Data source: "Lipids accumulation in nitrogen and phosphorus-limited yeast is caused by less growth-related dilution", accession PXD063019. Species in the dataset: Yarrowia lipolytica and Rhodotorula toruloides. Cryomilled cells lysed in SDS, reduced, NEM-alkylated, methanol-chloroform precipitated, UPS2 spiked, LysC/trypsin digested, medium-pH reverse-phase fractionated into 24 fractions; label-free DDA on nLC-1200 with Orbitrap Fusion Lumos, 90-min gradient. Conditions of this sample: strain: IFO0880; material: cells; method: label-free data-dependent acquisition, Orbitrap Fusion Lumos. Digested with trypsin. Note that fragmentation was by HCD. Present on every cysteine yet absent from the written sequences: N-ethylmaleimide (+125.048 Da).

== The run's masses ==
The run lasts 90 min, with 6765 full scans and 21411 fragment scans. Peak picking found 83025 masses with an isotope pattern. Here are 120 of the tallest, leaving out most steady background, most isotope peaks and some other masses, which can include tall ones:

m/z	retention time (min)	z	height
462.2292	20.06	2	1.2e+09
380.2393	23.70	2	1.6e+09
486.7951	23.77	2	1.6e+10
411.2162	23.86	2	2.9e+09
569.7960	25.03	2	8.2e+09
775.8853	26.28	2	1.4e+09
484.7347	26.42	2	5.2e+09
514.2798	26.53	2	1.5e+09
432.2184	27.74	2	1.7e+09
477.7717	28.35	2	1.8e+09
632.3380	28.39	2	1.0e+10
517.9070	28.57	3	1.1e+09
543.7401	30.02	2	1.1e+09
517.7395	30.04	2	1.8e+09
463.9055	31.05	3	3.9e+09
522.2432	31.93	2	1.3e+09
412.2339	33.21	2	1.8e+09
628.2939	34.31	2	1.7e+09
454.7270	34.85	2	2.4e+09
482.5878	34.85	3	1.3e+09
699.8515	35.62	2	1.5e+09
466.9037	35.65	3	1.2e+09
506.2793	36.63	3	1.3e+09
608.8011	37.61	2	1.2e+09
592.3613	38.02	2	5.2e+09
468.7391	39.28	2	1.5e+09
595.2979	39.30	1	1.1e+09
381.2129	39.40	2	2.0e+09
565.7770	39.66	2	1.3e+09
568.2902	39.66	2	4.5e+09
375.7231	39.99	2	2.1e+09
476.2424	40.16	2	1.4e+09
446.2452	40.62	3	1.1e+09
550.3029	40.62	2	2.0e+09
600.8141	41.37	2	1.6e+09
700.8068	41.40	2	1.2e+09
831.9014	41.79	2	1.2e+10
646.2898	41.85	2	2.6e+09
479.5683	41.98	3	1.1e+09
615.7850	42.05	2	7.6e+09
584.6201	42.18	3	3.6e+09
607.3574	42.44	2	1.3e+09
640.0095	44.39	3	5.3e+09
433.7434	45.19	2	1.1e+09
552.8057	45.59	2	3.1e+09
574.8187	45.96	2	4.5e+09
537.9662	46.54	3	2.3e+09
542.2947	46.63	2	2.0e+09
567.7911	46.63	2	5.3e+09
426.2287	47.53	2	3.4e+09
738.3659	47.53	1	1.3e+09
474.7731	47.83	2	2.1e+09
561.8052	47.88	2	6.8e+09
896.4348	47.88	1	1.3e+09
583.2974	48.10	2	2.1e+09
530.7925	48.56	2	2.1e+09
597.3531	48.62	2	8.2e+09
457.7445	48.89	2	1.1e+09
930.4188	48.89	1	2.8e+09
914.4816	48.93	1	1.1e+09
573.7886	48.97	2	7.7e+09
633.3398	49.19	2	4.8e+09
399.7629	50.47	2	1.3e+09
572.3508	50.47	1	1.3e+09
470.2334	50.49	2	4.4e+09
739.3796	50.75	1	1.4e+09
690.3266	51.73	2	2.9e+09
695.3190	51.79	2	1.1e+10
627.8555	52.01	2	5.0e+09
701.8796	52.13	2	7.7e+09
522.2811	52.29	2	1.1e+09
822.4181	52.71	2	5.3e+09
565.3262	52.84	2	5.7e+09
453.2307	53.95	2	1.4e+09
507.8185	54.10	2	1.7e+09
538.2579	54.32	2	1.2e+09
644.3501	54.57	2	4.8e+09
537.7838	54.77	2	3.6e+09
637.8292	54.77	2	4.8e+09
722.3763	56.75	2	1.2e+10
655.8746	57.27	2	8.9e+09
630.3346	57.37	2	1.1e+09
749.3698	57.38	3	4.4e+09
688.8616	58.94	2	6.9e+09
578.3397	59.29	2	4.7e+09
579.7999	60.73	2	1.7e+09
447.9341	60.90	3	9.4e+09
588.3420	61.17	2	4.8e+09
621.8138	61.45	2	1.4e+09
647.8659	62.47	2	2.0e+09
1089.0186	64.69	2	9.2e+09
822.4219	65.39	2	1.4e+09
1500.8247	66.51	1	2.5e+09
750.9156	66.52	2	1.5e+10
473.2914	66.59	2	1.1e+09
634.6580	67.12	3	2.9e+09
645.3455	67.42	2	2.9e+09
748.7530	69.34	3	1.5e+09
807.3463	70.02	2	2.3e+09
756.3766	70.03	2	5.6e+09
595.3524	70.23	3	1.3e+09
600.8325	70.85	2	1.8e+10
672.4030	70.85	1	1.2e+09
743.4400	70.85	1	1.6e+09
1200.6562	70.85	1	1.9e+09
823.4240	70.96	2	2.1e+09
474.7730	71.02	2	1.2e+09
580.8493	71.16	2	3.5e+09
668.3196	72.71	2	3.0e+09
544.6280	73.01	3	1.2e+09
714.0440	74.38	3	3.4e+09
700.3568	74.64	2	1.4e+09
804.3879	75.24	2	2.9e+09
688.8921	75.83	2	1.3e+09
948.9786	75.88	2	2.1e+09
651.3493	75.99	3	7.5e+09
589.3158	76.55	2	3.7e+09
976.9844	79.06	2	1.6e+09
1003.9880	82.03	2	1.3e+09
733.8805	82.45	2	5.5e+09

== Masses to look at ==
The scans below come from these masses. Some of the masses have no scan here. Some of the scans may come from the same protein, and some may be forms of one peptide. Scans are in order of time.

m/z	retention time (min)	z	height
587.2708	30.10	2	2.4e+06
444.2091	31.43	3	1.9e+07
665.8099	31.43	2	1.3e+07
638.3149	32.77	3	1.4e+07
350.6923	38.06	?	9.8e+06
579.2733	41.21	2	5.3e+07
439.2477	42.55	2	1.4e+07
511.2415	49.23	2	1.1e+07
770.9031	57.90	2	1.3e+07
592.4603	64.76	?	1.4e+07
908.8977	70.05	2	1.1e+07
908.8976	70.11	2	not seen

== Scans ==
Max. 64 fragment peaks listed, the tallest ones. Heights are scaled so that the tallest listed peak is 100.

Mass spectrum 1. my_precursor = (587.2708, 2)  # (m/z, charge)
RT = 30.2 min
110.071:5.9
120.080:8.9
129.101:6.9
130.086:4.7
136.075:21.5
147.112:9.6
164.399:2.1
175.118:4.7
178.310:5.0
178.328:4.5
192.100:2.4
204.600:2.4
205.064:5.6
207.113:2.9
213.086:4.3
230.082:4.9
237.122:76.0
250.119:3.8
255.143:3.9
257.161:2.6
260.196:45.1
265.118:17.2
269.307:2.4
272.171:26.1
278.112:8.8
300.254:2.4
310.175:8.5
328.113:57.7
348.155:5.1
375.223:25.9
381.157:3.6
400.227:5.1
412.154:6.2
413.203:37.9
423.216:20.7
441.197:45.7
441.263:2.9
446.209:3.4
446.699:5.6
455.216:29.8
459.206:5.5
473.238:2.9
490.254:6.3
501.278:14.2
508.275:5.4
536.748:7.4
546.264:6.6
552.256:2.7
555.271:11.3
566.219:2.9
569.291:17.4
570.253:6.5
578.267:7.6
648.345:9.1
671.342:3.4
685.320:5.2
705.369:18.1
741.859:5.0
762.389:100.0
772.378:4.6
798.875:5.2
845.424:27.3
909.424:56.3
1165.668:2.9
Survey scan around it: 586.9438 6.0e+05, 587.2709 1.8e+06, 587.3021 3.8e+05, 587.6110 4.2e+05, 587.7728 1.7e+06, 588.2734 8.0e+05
Peptide matches:
* TYM[+15.9949]GGFTQPR	99%
From: Proteophosphoglycan ppg4 (FGENESH: predicted gene_2.508, A0A0K3C9B8)
Explained peaks:
- 762.389: y7
- 237.122: a2
- 909.424: y8
- 455.216: y8++
- 845.424: y8-CH4SO
- 272.171: y2
- 136.075: imm. Y
- 423.216: y8-CH4SO++
- 705.369: y6
- 265.118: b2
- 501.278: y4
- 555.271: precursor-CH4SO++
- 648.345: y5
- 120.080: imm. F
- 578.267: precursor-H2O++
- 536.748: y9++
- 412.154: b3
- 205.064: internal M[+15.9949]G
- 446.699: y8-NH3++
- 348.155: b3-CH4SO
- 400.227: y3
- 175.118: y1
- 255.143: y2-NH3
- 446.209: y8-H2O++

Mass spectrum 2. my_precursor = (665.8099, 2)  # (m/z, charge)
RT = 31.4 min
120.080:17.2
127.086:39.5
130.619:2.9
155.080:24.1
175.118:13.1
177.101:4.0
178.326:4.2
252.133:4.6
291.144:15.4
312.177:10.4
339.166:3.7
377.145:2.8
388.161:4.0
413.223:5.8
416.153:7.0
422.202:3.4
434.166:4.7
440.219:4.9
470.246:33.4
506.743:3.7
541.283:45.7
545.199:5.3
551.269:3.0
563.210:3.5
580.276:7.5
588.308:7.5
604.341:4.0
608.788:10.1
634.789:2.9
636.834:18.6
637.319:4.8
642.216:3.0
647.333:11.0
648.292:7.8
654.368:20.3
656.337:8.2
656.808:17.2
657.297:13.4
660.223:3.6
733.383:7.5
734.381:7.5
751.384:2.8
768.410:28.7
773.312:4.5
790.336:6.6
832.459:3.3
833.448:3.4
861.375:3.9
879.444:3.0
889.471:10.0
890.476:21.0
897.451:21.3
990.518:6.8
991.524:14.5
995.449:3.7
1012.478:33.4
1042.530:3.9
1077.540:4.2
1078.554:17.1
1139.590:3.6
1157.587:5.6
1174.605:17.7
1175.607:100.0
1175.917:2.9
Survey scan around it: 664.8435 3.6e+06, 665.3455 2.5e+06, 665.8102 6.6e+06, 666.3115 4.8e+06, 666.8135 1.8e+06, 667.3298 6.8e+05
Peptide matches:
* GGGFDENLAGTHR	99%
From: Proteophosphoglycan ppg4 (FGENESH: predicted gene_2.508, A0A0K3C9B8)
Explained peaks:
- 541.283: y5
- 470.246: y4
- 1012.478: y9
- 768.410: y7
- 897.451: y8
- 654.368: y6
- 120.080: imm. F
- 656.808: precursor-H2O++
- 657.297: precursor-NH3++
- 175.118: y1
- 312.177: y2
- 608.788: y11++
- 580.276: y10++
- 416.153: b5-H2O
- 790.336: b8
- 413.223: y3
- 545.199: b6-H2O
- 440.219: y8-H2O++
- 434.166: b5
- 773.312: b8-NH3
- 861.375: b9
- 995.449: y9-NH3
- 506.743: y9++
- 660.223: b7-NH3
- 563.210: b6
- 879.444: y8-H2O
- 751.384: y7-NH3
- 377.145: internal GGFD

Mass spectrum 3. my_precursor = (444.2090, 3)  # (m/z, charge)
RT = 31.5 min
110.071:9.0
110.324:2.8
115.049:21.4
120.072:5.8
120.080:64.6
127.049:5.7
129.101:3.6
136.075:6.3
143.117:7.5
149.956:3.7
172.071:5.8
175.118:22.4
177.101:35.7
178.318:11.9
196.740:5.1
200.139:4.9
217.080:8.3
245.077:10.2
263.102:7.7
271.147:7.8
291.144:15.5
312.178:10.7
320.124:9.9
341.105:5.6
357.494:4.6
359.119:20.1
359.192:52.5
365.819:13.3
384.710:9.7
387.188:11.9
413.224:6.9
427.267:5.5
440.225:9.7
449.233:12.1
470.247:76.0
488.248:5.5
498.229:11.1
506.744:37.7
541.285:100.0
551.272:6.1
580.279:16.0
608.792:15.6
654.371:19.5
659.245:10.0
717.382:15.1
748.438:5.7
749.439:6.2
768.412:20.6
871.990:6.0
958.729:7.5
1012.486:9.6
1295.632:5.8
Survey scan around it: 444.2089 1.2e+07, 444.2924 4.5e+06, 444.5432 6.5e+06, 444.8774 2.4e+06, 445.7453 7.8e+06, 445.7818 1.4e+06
Same neutral mass as scan 2, at another charge and at about the same time. Recurring here: that scan's y4, y5, y6, y7, y9, y9++, y10++ and y11++.
Peptide matches:
* GGGFDENLAGTHR	99%
From: Proteophosphoglycan ppg4 (FGENESH: predicted gene_2.508, A0A0K3C9B8)
Explained peaks:
- 541.285: y5
- 470.247: y4
- 120.080: imm. F
- 506.744: y9++
- 175.118: y1
- 115.049: b2
- 768.412: y7
- 359.119: internal DEN
- 654.371: y6
- 580.279: y10++
- 608.792: y11++
- 449.233: y8++
- 387.188: y10+++
- 498.229: y9-NH3++
- 312.178: y2
- 245.077: internal DE
- 659.245: b7-H2O
- 320.124: internal GFD
- 440.225: y8-H2O++
- 384.710: y7++
- 1012.486: y9
- 110.071: imm. H
- 217.080: internal DE-CO
- 271.147: y5++
- 263.102: internal FD
- 413.224: y3
- 172.071: b3

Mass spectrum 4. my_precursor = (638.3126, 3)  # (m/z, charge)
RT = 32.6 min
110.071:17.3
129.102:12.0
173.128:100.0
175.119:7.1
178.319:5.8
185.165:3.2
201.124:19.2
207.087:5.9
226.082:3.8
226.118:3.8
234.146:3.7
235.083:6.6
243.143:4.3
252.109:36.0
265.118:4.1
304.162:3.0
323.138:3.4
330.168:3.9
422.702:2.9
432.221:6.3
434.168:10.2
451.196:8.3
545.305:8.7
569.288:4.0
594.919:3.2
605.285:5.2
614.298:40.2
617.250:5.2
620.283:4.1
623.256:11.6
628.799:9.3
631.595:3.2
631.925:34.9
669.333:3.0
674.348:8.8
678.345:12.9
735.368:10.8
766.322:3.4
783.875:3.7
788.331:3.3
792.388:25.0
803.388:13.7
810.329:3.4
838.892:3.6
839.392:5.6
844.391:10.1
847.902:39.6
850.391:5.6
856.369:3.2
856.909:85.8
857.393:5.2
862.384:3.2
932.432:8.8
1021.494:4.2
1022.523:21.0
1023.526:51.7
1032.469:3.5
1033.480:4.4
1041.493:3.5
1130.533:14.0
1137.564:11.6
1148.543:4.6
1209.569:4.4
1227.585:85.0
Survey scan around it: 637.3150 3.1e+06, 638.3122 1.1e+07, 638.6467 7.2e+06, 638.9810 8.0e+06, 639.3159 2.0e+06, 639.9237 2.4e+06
Peptide matches:
* SIENNKPPTEEELQER	99%
From: Proteophosphoglycan ppg4 (FGENESH: predicted gene_2.508, A0A0K3C9B8)
Explained peaks:
- 173.128: a2
- 856.909: y14++
- 1227.585: y10
- 614.298: y10++
- 847.902: y14-H2O++
- 792.388: y13++
- 201.124: b2
- 1130.533: y9
- 803.388: y6
- 678.345: y11++
- 735.368: y12++
- 932.432: y7
- 674.348: y5
- 545.305: y4
- 175.119: y1
- 432.221: y3
- 1033.480: y8
- 1209.569: y10-H2O
- 330.168: b3
- 783.875: y13-NH3++
- 304.162: y2

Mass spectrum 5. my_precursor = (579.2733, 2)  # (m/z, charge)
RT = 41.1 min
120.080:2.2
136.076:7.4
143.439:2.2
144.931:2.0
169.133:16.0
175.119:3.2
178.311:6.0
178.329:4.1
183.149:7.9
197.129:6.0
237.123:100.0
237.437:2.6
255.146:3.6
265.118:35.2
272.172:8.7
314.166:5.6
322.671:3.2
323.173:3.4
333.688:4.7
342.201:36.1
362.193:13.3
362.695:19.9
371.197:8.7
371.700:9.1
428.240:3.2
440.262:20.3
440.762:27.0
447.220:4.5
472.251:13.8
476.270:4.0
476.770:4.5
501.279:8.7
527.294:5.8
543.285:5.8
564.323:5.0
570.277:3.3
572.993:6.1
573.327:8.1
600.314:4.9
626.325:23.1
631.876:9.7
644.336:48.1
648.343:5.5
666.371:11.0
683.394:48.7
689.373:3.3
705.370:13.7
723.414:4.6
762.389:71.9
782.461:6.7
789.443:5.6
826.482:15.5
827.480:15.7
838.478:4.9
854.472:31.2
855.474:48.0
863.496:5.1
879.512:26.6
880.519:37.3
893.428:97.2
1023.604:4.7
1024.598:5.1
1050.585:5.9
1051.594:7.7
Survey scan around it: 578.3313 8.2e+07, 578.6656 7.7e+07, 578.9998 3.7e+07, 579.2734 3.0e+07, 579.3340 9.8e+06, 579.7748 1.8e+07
Relative to scan 1, the neutral mass is about 16.00 Da lighter. Shared peaks include scan 1's b2, y1, y2, y4, y5, y6 and y7. Shifted by that mass, divided by the ion's charge: that scan's y8 to 893.428, y8++ to 447.220.
Peptide matches:
* TYMGGFTQPR	99%
From: Proteophosphoglycan ppg4 (FGENESH: predicted gene_2.508, A0A0K3C9B8)
Explained peaks:
- 237.123: a2
- 893.428: y8
- 762.389: y7
- 265.118: b2
- 705.370: y6
- 501.279: y4
- 272.172: y2
- 136.076: imm. Y
- 648.343: y5
- 447.220: y8++
- 255.146: y2-NH3
- 175.119: y1
- 120.080: imm. F
Looks chimeric with: RVTDATPIPVPGTRPR (3+, m/z 578.33): b4 472.251, b5 543.285, b6 644.336, y6 683.394, y7 782.461, b8 854.472, y8 879.512

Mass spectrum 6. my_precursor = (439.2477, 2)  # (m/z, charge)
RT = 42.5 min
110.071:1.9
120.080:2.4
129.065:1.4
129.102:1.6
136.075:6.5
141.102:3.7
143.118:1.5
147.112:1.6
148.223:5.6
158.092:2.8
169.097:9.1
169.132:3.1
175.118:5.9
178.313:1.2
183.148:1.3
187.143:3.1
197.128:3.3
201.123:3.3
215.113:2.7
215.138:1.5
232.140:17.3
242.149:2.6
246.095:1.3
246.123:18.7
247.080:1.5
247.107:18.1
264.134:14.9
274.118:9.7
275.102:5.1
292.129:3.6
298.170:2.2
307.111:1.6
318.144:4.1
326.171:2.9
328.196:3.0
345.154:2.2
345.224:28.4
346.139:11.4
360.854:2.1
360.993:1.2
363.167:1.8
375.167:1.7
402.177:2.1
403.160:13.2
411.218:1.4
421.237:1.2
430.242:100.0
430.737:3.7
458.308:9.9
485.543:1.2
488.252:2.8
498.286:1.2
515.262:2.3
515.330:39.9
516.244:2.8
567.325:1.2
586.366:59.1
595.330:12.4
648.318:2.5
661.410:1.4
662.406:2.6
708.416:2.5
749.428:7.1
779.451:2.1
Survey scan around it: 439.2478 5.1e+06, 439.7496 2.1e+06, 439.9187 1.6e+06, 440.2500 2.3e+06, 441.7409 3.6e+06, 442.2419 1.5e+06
Peptide matches:
* QYAGLLGR	99%
From: electron-transferring-flavoprotein dehydrogenase (FGENESH: predicted gene_12.135, A0A0K3CKC2)
Explained peaks:
- 430.242: precursor-H2O++
- 586.366: y6
- 515.330: y5
- 345.224: y3
- 232.140: y2
- 264.134: a2
- 403.160: b4-NH3
- 346.139: b3-NH3
- 458.308: y4
- 274.118: b2-H2O
- 749.428: y7
- 136.075: imm. Y
- 175.118: y1
- 275.102: b2-NH3
- 430.737: precursor-NH3++
- 292.129: b2
- 328.196: y3-NH3
- 158.092: y1-NH3
- 516.244: b5-NH3
- 215.113: y2-NH3
- 242.149: internal AGL
- 515.262: b5-H2O
- 345.154: b3-H2O
- 402.177: b4-H2O
- 363.167: b3
- 129.065: internal AG

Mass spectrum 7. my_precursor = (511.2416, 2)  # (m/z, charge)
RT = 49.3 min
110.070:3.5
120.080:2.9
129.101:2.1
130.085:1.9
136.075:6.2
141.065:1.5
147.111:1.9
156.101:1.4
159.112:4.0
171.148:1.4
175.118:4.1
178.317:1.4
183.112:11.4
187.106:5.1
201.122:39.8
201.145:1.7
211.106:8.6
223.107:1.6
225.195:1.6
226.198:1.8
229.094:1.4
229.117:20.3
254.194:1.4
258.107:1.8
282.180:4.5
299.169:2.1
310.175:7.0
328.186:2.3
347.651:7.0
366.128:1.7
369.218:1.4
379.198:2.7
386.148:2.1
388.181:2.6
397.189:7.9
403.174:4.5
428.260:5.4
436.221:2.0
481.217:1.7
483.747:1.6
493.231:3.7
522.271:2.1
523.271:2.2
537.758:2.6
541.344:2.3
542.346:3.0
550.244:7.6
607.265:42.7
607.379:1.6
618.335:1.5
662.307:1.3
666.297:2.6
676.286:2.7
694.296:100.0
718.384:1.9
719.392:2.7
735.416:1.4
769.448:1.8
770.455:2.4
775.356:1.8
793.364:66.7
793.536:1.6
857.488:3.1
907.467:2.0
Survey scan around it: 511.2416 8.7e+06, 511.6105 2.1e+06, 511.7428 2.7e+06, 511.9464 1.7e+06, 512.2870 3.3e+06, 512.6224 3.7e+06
Peptide matches:
* EVVSGFCR	99%
From: Proteophosphoglycan ppg4 (FGENESH: predicted gene_2.508, A0A0K3C9B8)
Explained peaks:
- 694.296: y5
- 793.364: y6
- 607.265: y4
- 201.122: a2
- 229.117: b2
- 211.106: b2-H2O
- 397.189: y6++
- 550.244: y3
- 310.175: b3-H2O
- 347.651: y5++
- 187.106: internal VS
- 403.174: y2
- 175.118: y1
- 159.112: internal VS-CO
- 120.080: imm. F
- 676.286: y5-H2O
- 388.181: y6-H2O++
- 328.186: b3
- 386.148: y2-NH3
- 775.356: y6-H2O

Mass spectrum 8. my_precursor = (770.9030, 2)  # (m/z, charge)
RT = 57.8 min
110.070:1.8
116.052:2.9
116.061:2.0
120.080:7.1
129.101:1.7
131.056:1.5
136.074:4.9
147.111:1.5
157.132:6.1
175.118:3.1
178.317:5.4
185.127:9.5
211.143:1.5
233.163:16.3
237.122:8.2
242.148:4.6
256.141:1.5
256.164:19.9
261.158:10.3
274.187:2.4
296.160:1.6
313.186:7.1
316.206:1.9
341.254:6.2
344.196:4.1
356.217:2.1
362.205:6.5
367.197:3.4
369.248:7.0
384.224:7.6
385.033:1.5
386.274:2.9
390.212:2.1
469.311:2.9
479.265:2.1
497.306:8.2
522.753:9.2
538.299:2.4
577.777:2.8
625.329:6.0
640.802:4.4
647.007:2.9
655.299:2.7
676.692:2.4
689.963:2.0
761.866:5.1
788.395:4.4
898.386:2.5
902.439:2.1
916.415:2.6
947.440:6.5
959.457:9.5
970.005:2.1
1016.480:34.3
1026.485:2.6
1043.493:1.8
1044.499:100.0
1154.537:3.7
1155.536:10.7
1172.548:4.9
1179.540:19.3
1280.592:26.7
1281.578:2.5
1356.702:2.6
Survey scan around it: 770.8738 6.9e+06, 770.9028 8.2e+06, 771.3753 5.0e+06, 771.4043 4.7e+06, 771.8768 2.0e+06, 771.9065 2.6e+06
Peptide matches:
* LAALQPPTTEEGWK	99%
From: Uncharacterized protein (FGENESH: predicted gene_5.421, A0A0K3CEN9)
Explained peaks:
- 1044.499: y9
- 256.164: b3
- 1155.536: y10-NH3
- 185.127: b2
- 522.753: y9++
- 497.306: b5
- 384.224: internal AALQ
- 313.186: internal ALQ
- 369.248: b4
- 947.440: y8
- 341.254: a4
- 157.132: a2
- 1172.548: y10
- 242.148: internal LQ
- 1154.537: y10-H2O
- 469.311: a5
- 577.777: y10-H2O++
- 1026.485: y9-H2O
- 390.212: y3
- 129.101: y1-H2O
- 296.160: internal PPT
- 147.111: y1
Looks chimeric with: FLTYGGNYSTYVR (2+, m/z 770.87): y1 175.118, b2 261.158, y2 274.187, b3 362.205, y4 538.299, y5 625.329, y6 788.395, b8 916.415, y8 959.457, y9 1016.480, y10 1179.540, y11 1280.592

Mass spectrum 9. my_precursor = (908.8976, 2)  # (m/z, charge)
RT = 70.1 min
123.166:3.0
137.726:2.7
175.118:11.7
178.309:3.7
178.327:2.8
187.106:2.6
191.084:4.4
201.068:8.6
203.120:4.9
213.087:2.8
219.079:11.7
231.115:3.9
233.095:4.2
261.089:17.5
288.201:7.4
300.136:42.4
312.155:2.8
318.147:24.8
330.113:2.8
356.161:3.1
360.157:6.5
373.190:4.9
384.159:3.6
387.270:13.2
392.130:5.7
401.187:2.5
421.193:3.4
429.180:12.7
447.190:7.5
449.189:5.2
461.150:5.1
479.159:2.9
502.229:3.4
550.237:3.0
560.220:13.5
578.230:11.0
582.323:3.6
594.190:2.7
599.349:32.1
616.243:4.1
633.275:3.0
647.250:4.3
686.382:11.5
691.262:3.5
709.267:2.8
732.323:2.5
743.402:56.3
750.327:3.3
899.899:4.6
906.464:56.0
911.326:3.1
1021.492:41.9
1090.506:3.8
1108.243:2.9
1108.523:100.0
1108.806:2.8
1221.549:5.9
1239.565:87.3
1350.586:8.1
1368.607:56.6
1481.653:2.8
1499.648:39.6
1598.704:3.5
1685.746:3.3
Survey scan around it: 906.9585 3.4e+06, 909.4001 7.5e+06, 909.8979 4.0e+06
Peptide matches:
* MSVMEMSDYGSPDVLR	99%
From: Zn(2)-C6 fungal-type domain-containing protein (AAT19DRAFT_16354, A0A2T0A354)
Explained peaks:
- 1108.523: y10
- 1239.565: y11
- 1368.607: y12
- 743.402: y7
- 906.464: y8
- 300.136: b3-H2O
- 1021.492: y9
- 1499.648: y13
- 599.349: y5
- 318.147: b3
- 261.089: internal ME
- 560.220: b5-H2O
- 387.270: y3
- 219.079: b2
- 175.118: y1
- 686.382: y6
- 578.230: b5
- 201.068: b2-H2O
- 1350.586: y12-H2O
- 447.190: internal SVME
- 288.201: y2
- 360.157: internal VME
- 1221.549: y11-H2O
- 392.130: internal MEM
- 449.189: b4
- 203.120: internal VM-CO
- 899.899: precursor-H2O++
- 191.084: a2
- 233.095: internal ME-CO
- 231.115: internal VM
- 1090.506: y10-H2O
- 582.323: y5-NH3
- 1598.704: y14
- 691.262: b6-H2O
- 421.193: a4
- 750.327: y13++
- 1685.746: y15
- 911.326: b8
- 550.237: a5
- 479.159: internal MEMS
- 312.155: internal PDV
- 709.267: b6
- 213.087: internal PD
- 187.106: internal SV

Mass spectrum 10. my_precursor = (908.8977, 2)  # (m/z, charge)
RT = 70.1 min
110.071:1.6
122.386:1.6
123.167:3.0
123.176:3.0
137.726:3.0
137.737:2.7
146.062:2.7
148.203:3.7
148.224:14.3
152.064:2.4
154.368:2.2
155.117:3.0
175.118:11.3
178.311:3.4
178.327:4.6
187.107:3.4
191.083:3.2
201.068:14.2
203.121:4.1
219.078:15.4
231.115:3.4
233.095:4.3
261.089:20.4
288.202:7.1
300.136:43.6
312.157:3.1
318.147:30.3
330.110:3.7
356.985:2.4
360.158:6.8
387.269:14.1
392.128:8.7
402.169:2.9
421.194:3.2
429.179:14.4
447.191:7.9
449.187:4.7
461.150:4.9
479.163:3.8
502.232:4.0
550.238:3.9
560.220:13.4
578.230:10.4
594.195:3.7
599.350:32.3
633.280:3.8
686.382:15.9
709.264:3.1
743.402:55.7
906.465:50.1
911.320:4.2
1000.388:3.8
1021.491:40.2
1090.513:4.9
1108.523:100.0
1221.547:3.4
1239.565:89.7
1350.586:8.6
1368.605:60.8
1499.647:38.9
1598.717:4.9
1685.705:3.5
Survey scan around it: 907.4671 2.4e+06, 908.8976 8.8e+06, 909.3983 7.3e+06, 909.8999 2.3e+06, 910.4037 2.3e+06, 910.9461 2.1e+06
Same precursor as scan 9 and at about the same time. Recurring here: scan 9's y7, y8, y9, y10, y11, y12, y13 and y14.
Peptide matches:
* MSVMEMSDYGSPDVLR	99%
From: Zn(2)-C6 fungal-type domain-containing protein (AAT19DRAFT_16354, A0A2T0A354)
Explained peaks:
- 1108.523: y10
- 1239.565: y11
- 1368.605: y12
- 743.402: y7
- 906.465: y8
- 300.136: b3-H2O
- 1021.491: y9
- 1499.647: y13
- 599.350: y5
- 318.147: b3
- 261.089: internal ME
- 686.382: y6
- 219.078: b2
- 201.068: b2-H2O
- 387.269: y3
- 560.220: b5-H2O
- 175.118: y1
- 578.230: b5
- 392.128: internal MEM
- 1350.586: y12-H2O
- 447.191: internal SVME
- 288.202: y2
- 360.158: internal VME
- 1090.513: y10-H2O
- 1598.717: y14
- 449.187: b4
- 233.095: internal ME-CO
- 911.320: b8
- 203.121: internal VM-CO
- 550.238: a5
- 479.163: internal MEMS
- 1221.547: y11-H2O
- 187.107: internal SV
- 231.115: internal VM
- 421.194: a4
- 191.083: a2
- 312.157: internal PDV
- 709.264: b6

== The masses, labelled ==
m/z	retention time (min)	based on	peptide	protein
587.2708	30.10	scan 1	TYM[+15.9949]GGFTQPR	Proteophosphoglycan ppg4 (A0A0K3C9B8)
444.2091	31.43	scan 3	GGGFDENLAGTHR	Proteophosphoglycan ppg4 (A0A0K3C9B8)
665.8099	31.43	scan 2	GGGFDENLAGTHR	Proteophosphoglycan ppg4 (A0A0K3C9B8)
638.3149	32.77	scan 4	SIENNKPPTEEELQER	Proteophosphoglycan ppg4 (A0A0K3C9B8)
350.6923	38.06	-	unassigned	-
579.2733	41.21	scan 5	TYMGGFTQPR	Proteophosphoglycan ppg4 (A0A0K3C9B8)
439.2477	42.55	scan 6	QYAGLLGR	electron-transferring-flavoprotein dehydrogenase (A0A0K3CKC2)
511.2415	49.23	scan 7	EVVSGFCR	Proteophosphoglycan ppg4 (A0A0K3C9B8)
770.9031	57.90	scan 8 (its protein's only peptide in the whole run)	LAALQPPTTEEGWK	Uncharacterized protein (A0A0K3CEN9) (rests on one peptide)
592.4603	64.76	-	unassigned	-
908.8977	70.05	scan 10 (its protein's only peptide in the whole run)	MSVMEMSDYGSPDVLR	Zn(2)-C6 fungal-type domain-containing protein (A0A2T0A354) (rests on one peptide)
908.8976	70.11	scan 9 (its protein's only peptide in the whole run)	MSVMEMSDYGSPDVLR	Zn(2)-C6 fungal-type domain-containing protein (A0A2T0A354) (rests on one peptide)

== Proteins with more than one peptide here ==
- Scans 1, 2, 3, 4, 5 and 7: 4 peptides of Proteophosphoglycan ppg4 (FGENESH: predicted gene_2.508, A0A0K3C9B8). These scans cover residues 84-99, 124-133, 193-200 and 541-553 of its 624 residues.